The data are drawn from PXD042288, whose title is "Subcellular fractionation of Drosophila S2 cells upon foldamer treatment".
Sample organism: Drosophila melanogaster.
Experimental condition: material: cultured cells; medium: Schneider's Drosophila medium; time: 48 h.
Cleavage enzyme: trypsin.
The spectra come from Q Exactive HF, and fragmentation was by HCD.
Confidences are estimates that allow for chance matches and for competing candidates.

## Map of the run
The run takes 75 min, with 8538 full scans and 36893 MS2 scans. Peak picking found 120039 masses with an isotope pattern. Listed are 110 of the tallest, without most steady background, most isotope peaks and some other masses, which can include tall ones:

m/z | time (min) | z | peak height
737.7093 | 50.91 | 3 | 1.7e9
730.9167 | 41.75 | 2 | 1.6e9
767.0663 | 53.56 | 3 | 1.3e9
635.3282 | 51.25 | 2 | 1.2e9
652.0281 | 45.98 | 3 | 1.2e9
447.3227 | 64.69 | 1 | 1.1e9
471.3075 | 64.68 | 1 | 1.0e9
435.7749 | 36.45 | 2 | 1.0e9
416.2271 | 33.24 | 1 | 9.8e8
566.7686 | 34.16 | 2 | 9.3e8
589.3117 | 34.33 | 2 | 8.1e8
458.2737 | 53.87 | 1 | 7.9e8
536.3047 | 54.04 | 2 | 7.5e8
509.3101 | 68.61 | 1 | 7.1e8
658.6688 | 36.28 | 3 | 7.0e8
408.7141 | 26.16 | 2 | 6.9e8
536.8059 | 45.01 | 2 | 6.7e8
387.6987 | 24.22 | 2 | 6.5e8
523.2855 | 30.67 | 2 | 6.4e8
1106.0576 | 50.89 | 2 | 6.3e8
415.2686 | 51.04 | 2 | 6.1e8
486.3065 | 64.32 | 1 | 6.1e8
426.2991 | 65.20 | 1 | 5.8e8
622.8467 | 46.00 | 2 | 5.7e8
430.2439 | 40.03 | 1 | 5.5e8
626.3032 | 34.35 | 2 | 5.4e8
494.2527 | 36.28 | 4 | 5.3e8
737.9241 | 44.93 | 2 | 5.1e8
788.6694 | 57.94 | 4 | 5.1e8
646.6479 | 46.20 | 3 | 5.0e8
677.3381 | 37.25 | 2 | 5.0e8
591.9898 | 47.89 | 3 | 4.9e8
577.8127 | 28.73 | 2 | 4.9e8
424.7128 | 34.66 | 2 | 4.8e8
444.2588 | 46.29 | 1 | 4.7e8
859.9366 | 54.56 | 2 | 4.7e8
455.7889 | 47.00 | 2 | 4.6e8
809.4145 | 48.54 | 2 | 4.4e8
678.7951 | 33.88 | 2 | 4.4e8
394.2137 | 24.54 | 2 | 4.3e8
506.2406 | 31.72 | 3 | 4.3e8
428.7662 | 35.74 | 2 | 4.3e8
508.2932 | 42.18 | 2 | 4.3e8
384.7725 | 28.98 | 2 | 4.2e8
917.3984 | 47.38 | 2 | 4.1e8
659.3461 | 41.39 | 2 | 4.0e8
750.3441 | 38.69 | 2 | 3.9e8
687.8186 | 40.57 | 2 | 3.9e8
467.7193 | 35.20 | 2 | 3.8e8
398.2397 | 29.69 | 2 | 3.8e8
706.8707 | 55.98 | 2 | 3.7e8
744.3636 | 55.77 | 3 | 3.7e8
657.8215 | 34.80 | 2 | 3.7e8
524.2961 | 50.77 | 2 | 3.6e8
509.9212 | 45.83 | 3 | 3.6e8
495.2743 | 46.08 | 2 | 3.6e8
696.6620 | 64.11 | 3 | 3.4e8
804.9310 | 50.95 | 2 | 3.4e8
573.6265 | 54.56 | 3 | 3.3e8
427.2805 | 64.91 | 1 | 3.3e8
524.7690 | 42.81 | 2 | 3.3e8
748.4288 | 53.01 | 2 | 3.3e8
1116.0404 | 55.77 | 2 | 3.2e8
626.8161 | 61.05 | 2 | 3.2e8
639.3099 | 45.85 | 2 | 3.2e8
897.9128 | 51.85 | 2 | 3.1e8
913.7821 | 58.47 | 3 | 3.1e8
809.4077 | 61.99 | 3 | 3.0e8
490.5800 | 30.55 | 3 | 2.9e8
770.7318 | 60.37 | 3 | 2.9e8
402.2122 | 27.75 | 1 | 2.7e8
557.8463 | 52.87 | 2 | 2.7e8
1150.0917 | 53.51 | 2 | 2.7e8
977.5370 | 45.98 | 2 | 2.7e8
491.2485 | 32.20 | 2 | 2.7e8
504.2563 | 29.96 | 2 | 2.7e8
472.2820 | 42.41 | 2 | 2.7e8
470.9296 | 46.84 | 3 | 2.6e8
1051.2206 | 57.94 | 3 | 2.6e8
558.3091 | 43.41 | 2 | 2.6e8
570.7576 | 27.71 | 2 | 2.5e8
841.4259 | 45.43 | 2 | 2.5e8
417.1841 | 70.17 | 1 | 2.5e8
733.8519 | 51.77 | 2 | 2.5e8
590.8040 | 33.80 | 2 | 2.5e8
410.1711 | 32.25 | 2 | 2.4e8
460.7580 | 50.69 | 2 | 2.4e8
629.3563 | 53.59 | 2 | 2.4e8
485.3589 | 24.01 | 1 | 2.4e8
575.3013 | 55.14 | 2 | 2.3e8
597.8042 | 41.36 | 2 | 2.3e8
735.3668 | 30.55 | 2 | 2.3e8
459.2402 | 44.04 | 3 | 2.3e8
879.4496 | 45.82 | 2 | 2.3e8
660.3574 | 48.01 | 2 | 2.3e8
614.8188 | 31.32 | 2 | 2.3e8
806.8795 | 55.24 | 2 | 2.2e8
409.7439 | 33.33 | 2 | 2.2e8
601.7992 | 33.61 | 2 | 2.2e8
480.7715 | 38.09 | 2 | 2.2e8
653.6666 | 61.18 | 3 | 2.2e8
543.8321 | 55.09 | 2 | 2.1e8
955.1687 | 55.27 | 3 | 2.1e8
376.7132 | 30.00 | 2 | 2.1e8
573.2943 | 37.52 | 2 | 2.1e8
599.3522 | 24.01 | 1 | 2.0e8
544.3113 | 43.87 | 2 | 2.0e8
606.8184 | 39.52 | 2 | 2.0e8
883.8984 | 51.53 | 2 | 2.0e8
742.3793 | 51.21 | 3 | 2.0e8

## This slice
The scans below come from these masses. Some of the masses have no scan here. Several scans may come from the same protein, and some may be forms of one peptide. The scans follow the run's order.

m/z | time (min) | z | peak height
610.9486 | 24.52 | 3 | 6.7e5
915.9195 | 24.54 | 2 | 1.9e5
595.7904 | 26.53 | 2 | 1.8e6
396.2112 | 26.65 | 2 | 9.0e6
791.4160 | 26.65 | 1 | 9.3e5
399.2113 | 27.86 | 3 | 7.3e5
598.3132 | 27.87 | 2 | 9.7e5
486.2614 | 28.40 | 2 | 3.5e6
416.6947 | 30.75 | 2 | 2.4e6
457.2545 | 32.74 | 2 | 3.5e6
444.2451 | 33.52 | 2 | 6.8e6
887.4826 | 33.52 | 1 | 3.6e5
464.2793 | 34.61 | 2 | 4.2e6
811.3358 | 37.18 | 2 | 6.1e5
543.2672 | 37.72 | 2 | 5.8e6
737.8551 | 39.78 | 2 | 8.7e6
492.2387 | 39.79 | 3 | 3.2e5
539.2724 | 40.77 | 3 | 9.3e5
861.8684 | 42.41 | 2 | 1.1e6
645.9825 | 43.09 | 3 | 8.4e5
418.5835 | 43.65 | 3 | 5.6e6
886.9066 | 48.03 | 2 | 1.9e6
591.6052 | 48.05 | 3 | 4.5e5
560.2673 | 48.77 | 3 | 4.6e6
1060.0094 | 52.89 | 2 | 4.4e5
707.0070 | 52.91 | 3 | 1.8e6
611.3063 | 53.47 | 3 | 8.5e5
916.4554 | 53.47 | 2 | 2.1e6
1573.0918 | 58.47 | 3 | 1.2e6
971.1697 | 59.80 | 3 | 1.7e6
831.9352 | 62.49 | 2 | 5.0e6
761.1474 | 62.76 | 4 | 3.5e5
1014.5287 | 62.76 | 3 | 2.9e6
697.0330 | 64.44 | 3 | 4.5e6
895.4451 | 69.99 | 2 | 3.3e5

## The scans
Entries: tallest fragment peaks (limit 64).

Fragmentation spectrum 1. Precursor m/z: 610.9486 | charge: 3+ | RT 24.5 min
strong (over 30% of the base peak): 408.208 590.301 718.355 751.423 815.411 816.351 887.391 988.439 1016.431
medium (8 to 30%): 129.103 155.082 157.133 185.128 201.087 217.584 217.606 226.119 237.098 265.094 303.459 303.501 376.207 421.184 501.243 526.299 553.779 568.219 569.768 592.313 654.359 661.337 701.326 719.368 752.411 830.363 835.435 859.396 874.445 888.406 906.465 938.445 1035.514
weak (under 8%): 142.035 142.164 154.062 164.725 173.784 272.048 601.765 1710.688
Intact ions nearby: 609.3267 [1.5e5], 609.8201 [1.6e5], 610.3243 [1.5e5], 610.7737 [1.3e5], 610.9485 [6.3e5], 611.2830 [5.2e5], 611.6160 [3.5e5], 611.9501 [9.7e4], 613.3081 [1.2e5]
Likeliest peptide: ADSARGEEAEPGAPAM[+15.9949]GAK
Probability correct: 0.90
From: Bifunctional glutamate/proline--tRNA ligase (GluProRS, P28668)
Fragment assignments:
- 129.103: y1-H2O
- 155.082: internal PG
- 201.087: internal EA
- 226.119: internal PGA
- 376.207: y9-CH4SO++
- 408.208: y9++
- 501.243: b5
- 526.299: y6-CH4SO
- 590.301: y6
- 654.359: y8-CH4SO
- 661.337: y7
- 701.326: y8-NH3
- 718.355: y8
- 815.411: y9
- 816.351: b8
- 859.396: a9
- 887.391: b9
- 988.439: a10
- 1016.431: b10

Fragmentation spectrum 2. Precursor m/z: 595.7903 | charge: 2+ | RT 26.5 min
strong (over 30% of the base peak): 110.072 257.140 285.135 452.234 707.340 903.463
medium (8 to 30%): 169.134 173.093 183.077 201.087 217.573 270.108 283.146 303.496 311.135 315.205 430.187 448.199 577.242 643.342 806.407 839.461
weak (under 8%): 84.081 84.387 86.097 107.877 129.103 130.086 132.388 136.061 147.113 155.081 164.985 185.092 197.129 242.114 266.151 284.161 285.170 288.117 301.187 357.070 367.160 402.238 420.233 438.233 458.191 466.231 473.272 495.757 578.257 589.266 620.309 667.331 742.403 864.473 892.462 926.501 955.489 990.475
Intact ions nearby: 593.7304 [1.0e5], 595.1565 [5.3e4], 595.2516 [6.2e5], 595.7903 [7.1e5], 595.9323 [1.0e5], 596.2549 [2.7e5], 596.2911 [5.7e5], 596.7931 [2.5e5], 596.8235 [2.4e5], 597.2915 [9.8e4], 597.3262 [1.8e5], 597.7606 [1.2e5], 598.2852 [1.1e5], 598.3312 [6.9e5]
Likeliest peptide: EASPVSM[+15.9949]ASPAK
Probability correct: 0.99
From: Bifunctional glutamate/proline--tRNA ligase (GluProRS, P28668)
Fragment assignments:
- 84.081: imm(K-NH3)
- 129.103: y1-H2O
- 130.086: y1-NH3
- 147.113: y1
- 173.093: a2
- 183.077: b2-H2O
- 201.087: b2
- 266.151: internal SPV-H2O
- 270.108: b3-H2O
- 284.161: internal SPV
- 288.117: b3
- 315.205: y3
- 367.160: b4-H2O
- 402.238: y4
- 420.233: y9-CH4SO++
- 452.234: y9++
- 466.231: b5-H2O
- 473.272: y5
- 495.757: y10++
- 589.266: internal PVSM[+15.9949]AS
- 620.309: y6
- 643.342: y7-CH4SO
- 707.340: y7
- 806.407: y8
- 839.461: y9-CH4SO
- 903.463: y9
- 926.501: y10-CH4SO

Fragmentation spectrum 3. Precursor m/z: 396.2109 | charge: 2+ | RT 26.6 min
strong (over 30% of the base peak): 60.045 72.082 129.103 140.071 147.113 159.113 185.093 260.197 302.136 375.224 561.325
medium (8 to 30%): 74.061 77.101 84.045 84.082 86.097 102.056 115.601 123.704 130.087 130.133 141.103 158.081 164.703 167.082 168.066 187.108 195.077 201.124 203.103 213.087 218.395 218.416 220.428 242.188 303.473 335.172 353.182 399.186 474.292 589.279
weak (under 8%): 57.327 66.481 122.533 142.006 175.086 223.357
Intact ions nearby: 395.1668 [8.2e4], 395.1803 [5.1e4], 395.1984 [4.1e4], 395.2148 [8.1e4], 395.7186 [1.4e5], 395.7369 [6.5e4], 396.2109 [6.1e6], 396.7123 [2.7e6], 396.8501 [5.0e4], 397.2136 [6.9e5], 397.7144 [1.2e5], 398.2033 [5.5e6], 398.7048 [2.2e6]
Likeliest peptide: ETSVDLK
Probability correct: 0.90
Fragment assignments:
- 60.045: imm(S)
- 72.082: imm(V)
- 74.061: imm(T)
- 84.045: imm(E-H2O)
- 84.082: imm(K-NH3)
- 86.097: imm(L/I)
- 102.056: a1
- 129.103: y1-H2O
- 130.087: y1-NH3
- 147.113: y1
- 159.113: internal SV-CO
- 187.108: internal SV
- 203.103: a2
- 213.087: b2-H2O
- 242.188: y2-H2O
- 260.197: y2
- 302.136: internal SVD
- 375.224: y3
- 399.186: b4-H2O
- 474.292: y4
- 561.325: y5

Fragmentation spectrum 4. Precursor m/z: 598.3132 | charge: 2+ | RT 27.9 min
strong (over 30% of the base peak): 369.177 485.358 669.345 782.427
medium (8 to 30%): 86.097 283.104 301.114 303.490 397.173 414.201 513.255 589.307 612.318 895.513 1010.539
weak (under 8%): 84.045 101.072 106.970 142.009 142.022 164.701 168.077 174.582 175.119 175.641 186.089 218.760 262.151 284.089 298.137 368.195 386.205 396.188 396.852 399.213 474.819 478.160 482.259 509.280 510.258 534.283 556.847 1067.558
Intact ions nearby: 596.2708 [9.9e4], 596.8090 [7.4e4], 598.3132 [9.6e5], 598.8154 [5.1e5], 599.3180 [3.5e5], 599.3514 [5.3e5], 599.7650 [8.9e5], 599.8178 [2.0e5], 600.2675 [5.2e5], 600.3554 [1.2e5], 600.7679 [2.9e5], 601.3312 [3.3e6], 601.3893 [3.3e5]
Likeliest peptide: QGDIIGVNHSR
Probability correct: 0.99
From: Probable arginine--tRNA ligase, cytoplasmic (ArgRS, Q9VXN4)
Fragment assignments:
- 84.045: imm(Q-NH3)
- 86.097: imm(L/I)
- 101.072: a1
- 168.077: b2-H2O
- 175.119: y1
- 186.089: b2
- 262.151: y2
- 283.104: b3-H2O
- 284.089: b3-NH3
- 301.114: b3
- 386.205: a4
- 396.188: b4-H2O
- 397.173: b4-NH3
- 399.213: y3
- 414.201: b4
- 510.258: b5-NH3
- 513.255: y4
- 534.283: y10++
- 589.307: p-H2O++
- 612.318: y5
- 669.345: y6
- 782.427: y7
- 895.513: y8
- 1010.539: y9
- 1067.558: y10

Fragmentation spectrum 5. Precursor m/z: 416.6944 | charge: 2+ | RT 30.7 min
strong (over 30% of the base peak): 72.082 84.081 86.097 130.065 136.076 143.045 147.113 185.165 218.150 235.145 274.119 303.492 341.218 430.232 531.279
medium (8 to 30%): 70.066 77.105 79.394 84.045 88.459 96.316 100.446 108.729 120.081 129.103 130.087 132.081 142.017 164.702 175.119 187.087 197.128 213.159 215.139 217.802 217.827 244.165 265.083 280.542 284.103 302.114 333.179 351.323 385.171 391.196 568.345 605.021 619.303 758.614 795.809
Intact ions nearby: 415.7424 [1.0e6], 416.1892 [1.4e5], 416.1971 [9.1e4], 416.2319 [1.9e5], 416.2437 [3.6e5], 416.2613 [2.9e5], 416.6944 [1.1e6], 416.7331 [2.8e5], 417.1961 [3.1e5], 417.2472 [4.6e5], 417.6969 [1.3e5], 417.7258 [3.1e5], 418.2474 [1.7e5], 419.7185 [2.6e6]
Likeliest peptide: DWTPDAK
Probability correct: 0.99
From: Bifunctional glutamate/proline--tRNA ligase (GluProRS, P28668)
Fragment assignments:
- 70.066: imm(P)
- 84.081: imm(K-NH3)
- 129.103: y1-H2O
- 130.087: y1-NH3
- 147.113: y1
- 218.150: y2
- 274.119: a2
- 284.103: b2-H2O
- 302.114: b2
- 333.179: y3
- 385.171: internal TPDA
- 430.232: y4
- 531.279: y5

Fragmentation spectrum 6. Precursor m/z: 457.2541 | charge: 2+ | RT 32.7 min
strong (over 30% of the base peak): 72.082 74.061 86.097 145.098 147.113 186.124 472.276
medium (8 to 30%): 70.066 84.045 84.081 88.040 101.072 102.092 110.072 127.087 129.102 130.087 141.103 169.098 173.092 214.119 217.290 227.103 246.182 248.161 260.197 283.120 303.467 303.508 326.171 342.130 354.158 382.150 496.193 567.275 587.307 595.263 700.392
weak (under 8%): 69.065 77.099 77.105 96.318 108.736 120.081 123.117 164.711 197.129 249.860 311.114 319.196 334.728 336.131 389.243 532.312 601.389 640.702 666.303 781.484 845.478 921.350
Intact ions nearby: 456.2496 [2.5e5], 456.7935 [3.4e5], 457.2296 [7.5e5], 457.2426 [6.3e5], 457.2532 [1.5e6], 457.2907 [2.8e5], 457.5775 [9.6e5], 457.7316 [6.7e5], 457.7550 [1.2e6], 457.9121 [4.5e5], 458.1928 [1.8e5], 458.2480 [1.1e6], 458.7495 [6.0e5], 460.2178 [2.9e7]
Likeliest peptide: NVIDPEVK
Probability correct: 0.99
From: Bifunctional glutamate/proline--tRNA ligase (GluProRS, P28668)
Fragment assignments:
- 70.066: imm(P)
- 72.082: imm(V)
- 84.045: imm(E-H2O)
- 84.081: imm(K-NH3)
- 86.097: imm(L/I)
- 88.040: imm(D)
- 129.102: y1-H2O
- 130.087: y1-NH3
- 147.113: y1
- 186.124: a2
- 214.119: b2
- 227.103: internal PE
- 246.182: y2
- 326.171: internal IDP
- 342.130: internal DPE
- 472.276: y4
- 587.307: y5
- 700.392: y6

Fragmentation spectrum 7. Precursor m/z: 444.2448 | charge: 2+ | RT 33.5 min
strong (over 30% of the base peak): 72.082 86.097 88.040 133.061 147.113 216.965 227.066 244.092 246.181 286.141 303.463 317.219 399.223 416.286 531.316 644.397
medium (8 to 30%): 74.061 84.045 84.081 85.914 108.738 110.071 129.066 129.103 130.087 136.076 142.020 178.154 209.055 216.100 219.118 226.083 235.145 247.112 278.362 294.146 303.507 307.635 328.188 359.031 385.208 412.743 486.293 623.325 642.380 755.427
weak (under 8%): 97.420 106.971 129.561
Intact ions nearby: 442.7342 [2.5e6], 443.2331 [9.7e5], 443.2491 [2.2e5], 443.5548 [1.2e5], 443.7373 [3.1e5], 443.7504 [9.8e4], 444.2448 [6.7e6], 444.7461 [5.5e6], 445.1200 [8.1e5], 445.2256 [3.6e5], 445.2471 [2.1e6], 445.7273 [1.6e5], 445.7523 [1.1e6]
Likeliest peptide: DQIDVAVK
Probability correct: 0.99
From: Bifunctional glutamate/proline--tRNA ligase (GluProRS, P28668)
Fragment assignments:
- 72.082: imm(V)
- 84.045: imm(Q-NH3)
- 84.081: imm(K-NH3)
- 86.097: imm(L/I)
- 88.040: a1
- 129.103: y1-H2O
- 130.087: y1-NH3
- 147.113: y1
- 216.100: a2
- 226.083: b2-H2O
- 227.066: b2-NH3
- 244.092: b2
- 246.181: y2
- 286.141: internal DVA
- 317.219: y3
- 328.188: internal IDV
- 385.208: internal DVAV
- 399.223: internal IDVA
- 416.286: y4
- 531.316: y5
- 644.397: y6
- 755.427: y7-NH3

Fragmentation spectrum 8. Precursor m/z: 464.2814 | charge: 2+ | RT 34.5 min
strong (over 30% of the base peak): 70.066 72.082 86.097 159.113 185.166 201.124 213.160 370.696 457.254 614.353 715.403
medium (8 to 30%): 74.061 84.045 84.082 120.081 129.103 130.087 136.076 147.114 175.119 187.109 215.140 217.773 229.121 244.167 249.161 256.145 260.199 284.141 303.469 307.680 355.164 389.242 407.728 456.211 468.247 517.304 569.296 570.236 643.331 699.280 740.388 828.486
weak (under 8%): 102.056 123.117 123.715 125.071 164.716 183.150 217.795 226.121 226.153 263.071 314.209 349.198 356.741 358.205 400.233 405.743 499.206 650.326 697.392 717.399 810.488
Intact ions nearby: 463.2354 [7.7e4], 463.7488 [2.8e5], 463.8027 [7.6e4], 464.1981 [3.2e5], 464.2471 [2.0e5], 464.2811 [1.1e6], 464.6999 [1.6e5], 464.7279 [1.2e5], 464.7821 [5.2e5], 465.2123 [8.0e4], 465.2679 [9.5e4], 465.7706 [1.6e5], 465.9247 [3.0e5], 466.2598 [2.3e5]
Likeliest peptide: VLTPQELK
Probability correct: 0.99
From: Probable arginine--tRNA ligase, cytoplasmic (ArgRS, Q9VXN4)
Fragment assignments:
- 70.066: imm(P)
- 72.082: imm(V)
- 74.061: imm(T)
- 84.045: imm(E-H2O)
- 84.082: imm(K-NH3)
- 86.097: imm(L/I)
- 102.056: imm(E)
- 129.103: y1-H2O
- 130.087: y1-NH3
- 147.114: y1
- 185.166: a2
- 213.160: b2
- 215.140: internal LT
- 226.121: internal PQ
- 260.199: y2
- 307.680: y5++
- 314.209: b3
- 349.198: y6-H2O++
- 355.164: internal PQE
- 358.205: y6++
- 389.242: y3
- 405.743: y7-H2O++
- 456.211: internal TPQE
- 468.247: internal PQEL
- 517.304: y4
- 614.353: y5
- 697.392: y6-H2O
- 715.403: y6
- 828.486: y7

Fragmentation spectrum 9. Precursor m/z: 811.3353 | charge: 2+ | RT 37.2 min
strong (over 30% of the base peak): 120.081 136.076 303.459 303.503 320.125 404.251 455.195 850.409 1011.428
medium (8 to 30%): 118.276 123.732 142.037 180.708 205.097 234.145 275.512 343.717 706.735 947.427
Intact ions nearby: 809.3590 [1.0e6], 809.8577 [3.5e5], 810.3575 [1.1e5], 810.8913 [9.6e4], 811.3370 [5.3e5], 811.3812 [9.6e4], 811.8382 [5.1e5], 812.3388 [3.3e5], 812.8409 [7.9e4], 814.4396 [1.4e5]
Likeliest peptide: FGDYQC[+58.0055]NNAM[+15.9949]GLSK
Probability correct: 0.90
From: Probable arginine--tRNA ligase, cytoplasmic (ArgRS, Q9VXN4)
Fragment assignments:
- 120.081: imm(F)
- 136.076: imm(Y)
- 205.097: b2
- 234.145: y2
- 320.125: b3
- 404.251: y4
- 850.409: y8
- 947.427: y9-CH4SO
- 1011.428: y9

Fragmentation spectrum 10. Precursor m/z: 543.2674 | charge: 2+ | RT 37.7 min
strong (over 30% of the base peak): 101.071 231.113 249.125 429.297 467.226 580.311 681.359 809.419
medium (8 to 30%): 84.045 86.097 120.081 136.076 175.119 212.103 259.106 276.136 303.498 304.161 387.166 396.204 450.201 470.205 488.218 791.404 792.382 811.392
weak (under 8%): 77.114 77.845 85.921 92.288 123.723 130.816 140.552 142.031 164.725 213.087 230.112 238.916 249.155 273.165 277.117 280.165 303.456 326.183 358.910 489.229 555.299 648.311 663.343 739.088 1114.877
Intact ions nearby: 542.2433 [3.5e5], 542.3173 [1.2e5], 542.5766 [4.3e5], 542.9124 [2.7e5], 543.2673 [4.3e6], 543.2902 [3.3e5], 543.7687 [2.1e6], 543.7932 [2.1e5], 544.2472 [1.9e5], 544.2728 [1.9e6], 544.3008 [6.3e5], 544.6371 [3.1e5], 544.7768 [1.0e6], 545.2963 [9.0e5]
Likeliest peptide: EFQTIYER
Probability correct: 0.99
From: Probable arginine--tRNA ligase, cytoplasmic (ArgRS, Q9VXN4)
Fragment assignments:
- 84.045: imm(E-H2O)
- 86.097: imm(L/I)
- 101.071: imm(Q)
- 120.081: imm(F)
- 136.076: imm(Y)
- 175.119: y1
- 249.125: a2
- 259.106: b2-H2O
- 276.136: internal FQ
- 277.117: b2
- 304.161: y2
- 387.166: b3-H2O
- 396.204: y6-H2O++
- 450.201: y3-NH3
- 467.226: y3
- 488.218: b4-H2O
- 580.311: y4
- 663.343: y5-H2O
- 681.359: y5
- 791.404: y6-H2O
- 809.419: y6

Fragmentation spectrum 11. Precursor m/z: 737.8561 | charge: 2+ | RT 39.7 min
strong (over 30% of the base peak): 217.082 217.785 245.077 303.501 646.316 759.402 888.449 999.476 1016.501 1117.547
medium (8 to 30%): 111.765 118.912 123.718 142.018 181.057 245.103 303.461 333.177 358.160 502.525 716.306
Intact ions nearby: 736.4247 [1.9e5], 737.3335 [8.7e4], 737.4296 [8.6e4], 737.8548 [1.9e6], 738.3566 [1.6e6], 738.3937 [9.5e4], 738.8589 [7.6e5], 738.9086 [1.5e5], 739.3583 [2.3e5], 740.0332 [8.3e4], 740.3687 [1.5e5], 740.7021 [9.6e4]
Likeliest peptide: DELTQEINAQGEK
Probability correct: 0.99
From: Bifunctional glutamate/proline--tRNA ligase (GluProRS, P28668)
Fragment assignments:
- 217.082: a2
- 245.077: b2
- 333.177: y3
- 358.160: b3
- 646.316: y6
- 716.306: b6
- 759.402: y7
- 888.449: y8
- 999.476: y9-NH3
- 1016.501: y9
- 1117.547: y10

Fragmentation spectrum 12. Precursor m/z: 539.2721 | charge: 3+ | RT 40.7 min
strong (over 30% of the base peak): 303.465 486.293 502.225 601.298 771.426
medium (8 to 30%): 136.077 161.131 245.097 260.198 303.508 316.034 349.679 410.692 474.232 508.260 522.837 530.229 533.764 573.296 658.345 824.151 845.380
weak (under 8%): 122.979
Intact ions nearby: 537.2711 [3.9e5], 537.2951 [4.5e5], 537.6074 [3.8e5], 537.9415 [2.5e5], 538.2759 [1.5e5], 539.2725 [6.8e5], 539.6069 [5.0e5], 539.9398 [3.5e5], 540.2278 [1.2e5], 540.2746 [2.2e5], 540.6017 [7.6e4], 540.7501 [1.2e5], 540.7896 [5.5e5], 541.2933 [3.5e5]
Likeliest peptide: TRDEVPM[+15.9949]LGDPELK
Probability correct: 0.99
From: Bifunctional glutamate/proline--tRNA ligase (GluProRS, P28668)
Fragment assignments:
- 245.097: internal PM[+15.9949]
- 260.198: y2
- 349.679: b6++
- 474.232: a4
- 486.293: y4
- 502.225: b4
- 508.260: y9++
- 530.229: internal PM[+15.9949]LGD
- 601.298: b5
- 658.345: y6
- 771.426: y7
- 845.380: b7

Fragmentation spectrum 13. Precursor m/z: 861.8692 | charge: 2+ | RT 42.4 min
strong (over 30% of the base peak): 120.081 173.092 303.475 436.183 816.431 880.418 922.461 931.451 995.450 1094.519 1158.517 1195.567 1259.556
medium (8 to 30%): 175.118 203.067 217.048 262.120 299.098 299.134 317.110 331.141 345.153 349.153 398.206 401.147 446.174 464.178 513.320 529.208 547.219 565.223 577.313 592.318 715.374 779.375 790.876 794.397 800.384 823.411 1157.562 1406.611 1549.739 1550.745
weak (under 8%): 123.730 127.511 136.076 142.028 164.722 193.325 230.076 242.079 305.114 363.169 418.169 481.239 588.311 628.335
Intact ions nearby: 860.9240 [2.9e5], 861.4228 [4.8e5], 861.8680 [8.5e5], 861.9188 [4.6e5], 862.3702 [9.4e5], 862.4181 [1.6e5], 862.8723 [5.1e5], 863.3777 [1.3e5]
Likeliest peptide: SDGGFTYDTSDM[+15.9949]AAIR
Probability correct: 0.99
From: Probable arginine--tRNA ligase, cytoplasmic (ArgRS, Q9VXN4)
Fragment assignments:
- 120.081: imm(F)
- 136.076: imm(Y)
- 175.118: y1
- 203.067: b2
- 230.076: internal DGG
- 242.079: b3-H2O
- 262.120: internal GGF
- 299.098: b4-H2O
- 317.110: b4
- 363.169: internal GGFT
- 436.183: a5
- 446.174: b5-H2O
- 464.178: b5
- 547.219: b6-H2O
- 565.223: b6
- 577.313: y5
- 715.374: y7-CH4SO
- 779.375: y7
- 880.418: y8
- 931.451: y9-CH4SO
- 995.450: y9
- 1094.519: y10-CH4SO
- 1158.517: y10
- 1195.567: y11-CH4SO
- 1259.556: y11
- 1406.611: y12

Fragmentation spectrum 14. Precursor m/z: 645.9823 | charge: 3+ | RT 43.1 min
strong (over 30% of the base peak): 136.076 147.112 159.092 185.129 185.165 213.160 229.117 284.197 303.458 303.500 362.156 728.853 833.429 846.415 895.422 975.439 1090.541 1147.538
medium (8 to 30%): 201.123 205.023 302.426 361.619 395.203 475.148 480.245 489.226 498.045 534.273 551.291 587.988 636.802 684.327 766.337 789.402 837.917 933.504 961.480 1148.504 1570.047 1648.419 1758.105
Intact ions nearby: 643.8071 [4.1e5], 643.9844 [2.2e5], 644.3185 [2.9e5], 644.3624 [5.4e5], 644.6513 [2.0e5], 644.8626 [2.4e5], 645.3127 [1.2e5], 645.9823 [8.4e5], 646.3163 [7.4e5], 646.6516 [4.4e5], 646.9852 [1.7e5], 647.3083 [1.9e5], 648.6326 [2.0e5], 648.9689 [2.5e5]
Likeliest peptide: TREFLWQEGHTAFADK
Probability correct: 0.99
From: Bifunctional glutamate/proline--tRNA ligase (GluProRS, P28668)
Fragment assignments:
- 147.112: y1
- 159.092: imm(W)
- 395.203: y7++
- 480.245: y4
- 534.273: b4
- 551.291: y5
- 684.327: b11-H2O++
- 728.853: b12++
- 789.402: y7
- 833.429: b6
- 837.917: b14++
- 846.415: y8
- 895.422: b15++
- 933.504: a7
- 961.480: b7
- 975.439: y9
- 1090.541: b8
- 1147.538: b9

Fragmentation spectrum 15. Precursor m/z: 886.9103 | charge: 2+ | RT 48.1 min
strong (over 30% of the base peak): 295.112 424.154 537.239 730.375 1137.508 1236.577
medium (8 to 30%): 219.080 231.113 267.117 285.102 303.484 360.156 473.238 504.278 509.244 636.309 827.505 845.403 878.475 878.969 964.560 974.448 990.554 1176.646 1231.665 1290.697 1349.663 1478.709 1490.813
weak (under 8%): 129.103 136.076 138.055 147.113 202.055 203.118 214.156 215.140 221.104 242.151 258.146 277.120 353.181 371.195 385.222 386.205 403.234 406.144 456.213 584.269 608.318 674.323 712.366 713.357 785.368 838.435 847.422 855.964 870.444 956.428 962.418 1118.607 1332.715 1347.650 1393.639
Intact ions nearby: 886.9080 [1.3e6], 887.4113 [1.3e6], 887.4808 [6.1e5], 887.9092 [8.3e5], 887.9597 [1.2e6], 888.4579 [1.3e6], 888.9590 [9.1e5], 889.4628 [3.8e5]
Likeliest peptide: M[+15.9949]FEIVYEDPETQQK
Probability correct: 0.99
From: Bifunctional glutamate/proline--tRNA ligase (GluProRS, P28668)
Fragment assignments:
- 129.103: y1-H2O
- 136.076: imm(Y)
- 147.113: y1
- 231.113: b2-CH4SO
- 258.146: y2-NH3
- 267.117: a2
- 277.120: internal FE
- 295.112: b2
- 360.156: b3-CH4SO
- 385.222: y3-H2O
- 386.205: y3-NH3
- 403.234: y3
- 406.144: b3-H2O
- 424.154: b3
- 456.213: internal PETQ
- 473.238: b4-CH4SO
- 504.278: y4
- 509.244: a4
- 537.239: b4
- 584.269: internal PETQQ
- 636.309: b5
- 712.366: y6-H2O
- 730.375: y6
- 845.403: y7
- 956.428: y8-H2O
- 974.448: y8
- 1137.508: y9
- 1236.577: y10
- 1349.663: y11
- 1478.709: y12
Another precursor seems to contribute: QLEINPDHPIVETLR/2 at m/z 887.48, with b2 242.151, b3 371.195, y7 827.505, y8 964.560, y10 1176.646

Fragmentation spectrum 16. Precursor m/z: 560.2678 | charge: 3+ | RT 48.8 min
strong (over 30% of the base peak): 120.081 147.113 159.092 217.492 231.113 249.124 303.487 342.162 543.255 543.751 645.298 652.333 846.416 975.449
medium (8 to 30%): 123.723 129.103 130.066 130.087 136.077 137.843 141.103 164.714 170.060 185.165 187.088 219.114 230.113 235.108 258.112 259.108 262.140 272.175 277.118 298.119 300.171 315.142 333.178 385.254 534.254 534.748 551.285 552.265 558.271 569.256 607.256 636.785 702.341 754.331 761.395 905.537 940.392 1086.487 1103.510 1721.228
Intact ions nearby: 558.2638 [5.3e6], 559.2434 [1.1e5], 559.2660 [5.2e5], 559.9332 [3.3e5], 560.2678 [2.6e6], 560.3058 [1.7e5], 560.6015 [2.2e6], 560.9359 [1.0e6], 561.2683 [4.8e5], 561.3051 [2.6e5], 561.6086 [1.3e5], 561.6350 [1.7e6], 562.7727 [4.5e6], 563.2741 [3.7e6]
Relative to scan 14, this peptide measures about 257.14 Da lighter. Shared peaks include that scan's y1, y5, y8 and y9.
Likeliest peptide: EFLWQEGHTAFADK
Probability correct: 0.99
From: Bifunctional glutamate/proline--tRNA ligase (GluProRS, P28668)
Fragment assignments:
- 120.081: imm(F)
- 129.103: y1-H2O
- 130.087: y1-NH3
- 147.113: y1
- 159.092: imm(W)
- 219.114: internal AF
- 249.124: a2
- 259.108: b2-H2O
- 262.140: y2
- 272.175: internal LW-CO
- 277.118: b2
- 300.171: internal LW
- 333.178: y3
- 534.254: y5-NH3
- 543.255: y10-H2O++
- 543.751: y10-NH3++
- 551.285: y5
- 552.265: y10++
- 558.271: b4-H2O
- 636.785: y11-NH3++
- 645.298: y11++
- 652.333: y6
- 846.416: y8
- 975.449: y9
- 1086.487: y10-NH3
- 1103.510: y10

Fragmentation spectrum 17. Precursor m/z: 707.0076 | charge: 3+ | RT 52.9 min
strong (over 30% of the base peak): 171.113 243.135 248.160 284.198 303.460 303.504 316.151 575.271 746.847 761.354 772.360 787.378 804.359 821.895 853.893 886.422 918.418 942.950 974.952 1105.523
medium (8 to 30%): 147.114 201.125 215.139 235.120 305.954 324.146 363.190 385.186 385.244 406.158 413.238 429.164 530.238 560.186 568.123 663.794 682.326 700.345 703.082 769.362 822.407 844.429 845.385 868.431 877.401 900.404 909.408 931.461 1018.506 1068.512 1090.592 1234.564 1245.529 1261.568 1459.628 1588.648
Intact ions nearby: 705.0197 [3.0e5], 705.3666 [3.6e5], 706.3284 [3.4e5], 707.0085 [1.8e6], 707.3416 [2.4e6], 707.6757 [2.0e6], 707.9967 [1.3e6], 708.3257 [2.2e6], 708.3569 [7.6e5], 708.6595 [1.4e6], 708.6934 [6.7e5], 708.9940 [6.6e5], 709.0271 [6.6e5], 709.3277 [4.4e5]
Likeliest peptide: GLLEVDEGREIM[+15.9949]WPDDTK
Probability correct: 0.99
From: Probable arginine--tRNA ligase, cytoplasmic (ArgRS, Q9VXN4)
Fragment assignments:
- 147.114: y1
- 171.113: b2
- 215.139: internal LE-CO
- 243.135: internal LE
- 248.160: y2
- 284.198: b3
- 363.190: y3
- 385.244: a4
- 413.238: b4
- 429.164: internal PDDT
- 575.271: y5
- 682.326: y11++
- 746.847: y12++
- 761.354: y6
- 772.360: y13-CH4SO++
- 804.359: y13++
- 821.895: y14-CH4SO++
- 845.385: y14-NH3++
- 853.893: y14++
- 886.422: y15-CH4SO++
- 909.408: y15-H2O++
- 918.418: y15++
- 974.952: y16++
Another precursor seems to contribute: HTFSGVASVESSSGEAFHVGK/3 at m/z 707.34, with b5 530.238, b7 700.345, b8 787.378, y10 1018.506

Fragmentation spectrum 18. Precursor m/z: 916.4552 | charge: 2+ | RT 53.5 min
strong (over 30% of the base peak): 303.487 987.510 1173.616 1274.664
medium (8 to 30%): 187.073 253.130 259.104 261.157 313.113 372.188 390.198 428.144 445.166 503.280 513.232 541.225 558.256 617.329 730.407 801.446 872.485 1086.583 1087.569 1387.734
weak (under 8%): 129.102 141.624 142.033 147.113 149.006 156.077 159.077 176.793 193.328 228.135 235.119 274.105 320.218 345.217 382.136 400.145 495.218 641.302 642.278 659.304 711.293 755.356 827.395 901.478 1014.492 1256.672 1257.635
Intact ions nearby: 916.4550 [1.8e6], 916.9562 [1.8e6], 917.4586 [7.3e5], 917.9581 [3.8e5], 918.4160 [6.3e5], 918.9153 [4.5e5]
Likeliest peptide: DASGNITSVDAALNLENK
Probability correct: 0.99
From: Bifunctional glutamate/proline--tRNA ligase (GluProRS, P28668)
Fragment assignments:
- 129.102: y1-H2O
- 147.113: y1
- 159.077: a2
- 187.073: b2
- 228.135: internal NI
- 259.104: internal SGN
- 261.157: y2
- 274.105: b3
- 313.113: b4-H2O
- 372.188: y3-H2O
- 390.198: y3
- 428.144: b5-NH3
- 445.166: b5
- 503.280: y4
- 541.225: b6-NH3
- 558.256: b6
- 617.329: y5
- 642.278: b7-NH3
- 659.304: b7
- 730.407: y6
- 801.446: y7
- 827.395: b9-H2O
- 872.485: y8
- 987.510: y9
- 1086.583: y10
- 1173.616: y11
- 1256.672: y12-H2O
- 1257.635: y12-NH3
- 1274.664: y12
- 1387.734: y13

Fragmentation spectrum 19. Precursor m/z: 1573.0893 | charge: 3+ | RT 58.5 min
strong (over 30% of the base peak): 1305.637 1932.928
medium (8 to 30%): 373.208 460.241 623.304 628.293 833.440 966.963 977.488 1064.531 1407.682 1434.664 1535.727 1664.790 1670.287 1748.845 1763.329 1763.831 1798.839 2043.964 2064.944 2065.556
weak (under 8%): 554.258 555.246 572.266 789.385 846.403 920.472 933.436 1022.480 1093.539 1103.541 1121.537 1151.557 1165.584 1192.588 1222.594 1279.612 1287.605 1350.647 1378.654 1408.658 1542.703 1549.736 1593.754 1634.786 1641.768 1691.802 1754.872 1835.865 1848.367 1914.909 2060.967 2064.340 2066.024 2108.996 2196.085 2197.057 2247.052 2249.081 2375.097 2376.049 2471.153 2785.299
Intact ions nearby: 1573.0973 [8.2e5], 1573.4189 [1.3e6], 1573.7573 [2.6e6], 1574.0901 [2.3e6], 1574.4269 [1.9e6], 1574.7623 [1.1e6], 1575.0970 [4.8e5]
Likeliest peptide: none found

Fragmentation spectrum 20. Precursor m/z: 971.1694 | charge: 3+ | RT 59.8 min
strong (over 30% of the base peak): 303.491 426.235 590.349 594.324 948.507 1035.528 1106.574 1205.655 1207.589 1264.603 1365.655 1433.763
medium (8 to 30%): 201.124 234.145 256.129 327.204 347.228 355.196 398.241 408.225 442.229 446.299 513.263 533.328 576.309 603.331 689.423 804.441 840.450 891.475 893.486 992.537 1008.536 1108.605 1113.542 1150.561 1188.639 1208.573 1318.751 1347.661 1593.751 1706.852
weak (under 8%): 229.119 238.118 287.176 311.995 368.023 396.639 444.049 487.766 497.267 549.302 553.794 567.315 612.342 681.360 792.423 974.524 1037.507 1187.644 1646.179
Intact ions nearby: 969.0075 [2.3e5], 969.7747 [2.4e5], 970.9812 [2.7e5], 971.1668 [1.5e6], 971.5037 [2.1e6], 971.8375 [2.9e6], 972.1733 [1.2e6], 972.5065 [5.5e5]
Likeliest peptide: PGTVAPAPTTVNVIDLTGGDSGSDVGSVLSK
Probability correct: 0.99
From: Bifunctional glutamate/proline--tRNA ligase (GluProRS, P28668)
Fragment assignments:
- 201.124: internal TV
- 229.119: internal ID
- 234.145: y2
- 238.118: b3-H2O
- 256.129: b3
- 327.204: a4
- 347.228: y3
- 355.196: b4
- 398.241: a5
- 408.225: b5-H2O
- 426.235: b5
- 442.229: internal NVID
- 446.299: y4
- 513.263: internal PTTVN
- 533.328: y5
- 567.315: internal PAPTTV
- 576.309: b7-H2O
- 590.349: y6
- 594.324: b7
- 689.423: y7
- 792.423: b9
- 804.441: y8
- 891.475: y9
- 893.486: b10
- 948.507: y10
- 974.524: b11-H2O
- 992.537: b11
- 1035.528: y11
- 1106.574: b12
- 1150.561: y12
- 1187.644: b13-H2O
- 1188.639: b13-NH3
- 1205.655: b13
- 1207.589: y13
- 1264.603: y14
- 1318.751: b14
- 1347.661: y15-H2O
- 1365.655: y15
- 1433.763: b15
- 1593.751: y17
- 1706.852: y18

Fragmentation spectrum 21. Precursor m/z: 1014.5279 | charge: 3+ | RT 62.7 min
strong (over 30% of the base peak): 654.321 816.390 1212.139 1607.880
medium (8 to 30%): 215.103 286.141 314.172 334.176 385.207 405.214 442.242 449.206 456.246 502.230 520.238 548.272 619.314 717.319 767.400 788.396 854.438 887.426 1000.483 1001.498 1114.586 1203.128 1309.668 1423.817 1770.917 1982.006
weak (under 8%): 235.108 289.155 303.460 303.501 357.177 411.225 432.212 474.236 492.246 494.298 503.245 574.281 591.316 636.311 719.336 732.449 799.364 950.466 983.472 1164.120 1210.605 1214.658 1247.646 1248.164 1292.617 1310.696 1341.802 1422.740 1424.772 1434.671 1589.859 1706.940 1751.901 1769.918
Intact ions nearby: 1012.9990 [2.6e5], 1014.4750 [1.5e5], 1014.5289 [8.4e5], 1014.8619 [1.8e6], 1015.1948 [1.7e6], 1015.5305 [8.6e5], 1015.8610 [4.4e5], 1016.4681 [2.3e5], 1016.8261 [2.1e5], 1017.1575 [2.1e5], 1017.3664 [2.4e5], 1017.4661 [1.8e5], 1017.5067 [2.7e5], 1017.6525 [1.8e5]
Likeliest peptide: VDVAYAPPSGYTNVPSPIVLFSIPDGHTK
Probability correct: 0.99
From: Bifunctional glutamate/proline--tRNA ligase (GluProRS, P28668)
Fragment assignments:
- 215.103: b2
- 235.108: internal AY
- 286.141: internal DVA
- 314.172: b3
- 334.176: internal VAY
- 385.207: b4
- 405.214: internal VAYA
- 442.242: y4
- 449.206: internal DVAY
- 492.246: y9-H2O++
- 494.298: internal PSPIV
- 502.230: internal PPSGY
- 548.272: b5
- 591.316: a6
- 619.314: b6
- 636.311: y6-H2O
- 654.321: y6
- 767.400: y7
- 854.438: y8
- 1001.498: y9
- 1114.586: y10
- 1203.128: y23-H2O++
- 1212.139: y23++
- 1247.646: y24++
- 1423.817: y13
- 1434.671: b14
- 1589.859: y15-H2O
- 1607.880: y15
- 1706.940: y16

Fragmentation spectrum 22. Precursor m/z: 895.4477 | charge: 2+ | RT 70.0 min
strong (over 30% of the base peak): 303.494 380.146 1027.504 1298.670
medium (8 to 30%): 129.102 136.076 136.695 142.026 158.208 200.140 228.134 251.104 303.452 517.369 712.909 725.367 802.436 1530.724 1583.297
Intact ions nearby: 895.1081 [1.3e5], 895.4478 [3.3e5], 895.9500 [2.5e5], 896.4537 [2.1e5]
Likeliest peptide: unknown

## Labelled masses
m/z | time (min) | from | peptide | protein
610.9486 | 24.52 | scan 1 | ADSARGEEAEPGAPAM[+15.9949]GAK | GluProRS
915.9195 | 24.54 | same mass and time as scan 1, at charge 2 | ADSARGEEAEPGAPAM[+15.9949]GAK | GluProRS
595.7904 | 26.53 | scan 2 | EASPVSM[+15.9949]ASPAK | GluProRS
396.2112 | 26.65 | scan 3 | ETSVDLK | -
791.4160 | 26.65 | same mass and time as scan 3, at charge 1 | ETSVDLK | -
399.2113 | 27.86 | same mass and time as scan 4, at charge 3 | QGDIIGVNHSR | ArgRS
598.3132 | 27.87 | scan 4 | QGDIIGVNHSR | ArgRS
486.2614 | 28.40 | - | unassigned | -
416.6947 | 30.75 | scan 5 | DWTPDAK | GluProRS
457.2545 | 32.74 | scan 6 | NVIDPEVK | GluProRS
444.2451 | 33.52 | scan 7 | DQIDVAVK | GluProRS
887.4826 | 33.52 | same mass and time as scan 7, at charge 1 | DQIDVAVK | GluProRS
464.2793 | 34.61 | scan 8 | VLTPQELK | ArgRS
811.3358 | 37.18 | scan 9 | FGDYQC[+58.0055]NNAM[+15.9949]GLSK | ArgRS
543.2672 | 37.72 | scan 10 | EFQTIYER | ArgRS
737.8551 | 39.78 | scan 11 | DELTQEINAQGEK | GluProRS
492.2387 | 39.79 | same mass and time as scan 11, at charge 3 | DELTQEINAQGEK | GluProRS
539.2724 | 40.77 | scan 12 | TRDEVPM[+15.9949]LGDPELK | GluProRS
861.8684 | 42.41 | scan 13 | SDGGFTYDTSDM[+15.9949]AAIR | ArgRS
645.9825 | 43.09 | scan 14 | TREFLWQEGHTAFADK | GluProRS
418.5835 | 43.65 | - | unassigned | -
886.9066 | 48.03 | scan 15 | M[+15.9949]FEIVYEDPETQQK | GluProRS
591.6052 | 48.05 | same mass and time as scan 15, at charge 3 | M[+15.9949]FEIVYEDPETQQK | GluProRS
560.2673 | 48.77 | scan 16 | EFLWQEGHTAFADK | GluProRS
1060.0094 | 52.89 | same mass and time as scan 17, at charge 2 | GLLEVDEGREIM[+15.9949]WPDDTK | ArgRS
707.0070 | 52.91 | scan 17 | GLLEVDEGREIM[+15.9949]WPDDTK | ArgRS
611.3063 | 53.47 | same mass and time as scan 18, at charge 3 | DASGNITSVDAALNLENK | GluProRS
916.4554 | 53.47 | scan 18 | DASGNITSVDAALNLENK | GluProRS
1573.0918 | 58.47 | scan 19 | unassigned | -
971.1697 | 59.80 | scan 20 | PGTVAPAPTTVNVIDLTGGDSGSDVGSVLSK | GluProRS
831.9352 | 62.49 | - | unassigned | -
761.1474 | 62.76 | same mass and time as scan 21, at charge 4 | VDVAYAPPSGYTNVPSPIVLFSIPDGHTK | GluProRS
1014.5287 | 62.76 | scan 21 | VDVAYAPPSGYTNVPSPIVLFSIPDGHTK | GluProRS
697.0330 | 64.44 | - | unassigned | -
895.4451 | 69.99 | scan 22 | unassigned | -

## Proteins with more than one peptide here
- Scans 1, 2, 5, 6, 7, 11, 12, 14, 15, 16, 18, 20 and 21: 13 peptides of Bifunctional glutamate/proline--tRNA ligase (GluProRS, P28668). These scans cover residues 588-605, 656-669, 687-715, 770-777, 1021-1051, 1070-1077, 1093-1099, 1108-1132, 1365-1380, 1452-1465 and 1659-1677 of its 1714 residues.
- Scans 4, 8, 9, 10, 13 and 17: 6 peptides of Probable arginine--tRNA ligase, cytoplasmic (ArgRS, Q9VXN4). These scans cover residues 115-128, 322-329, 357-374, 384-399, 491-498 and 629-639 of its 665 residues.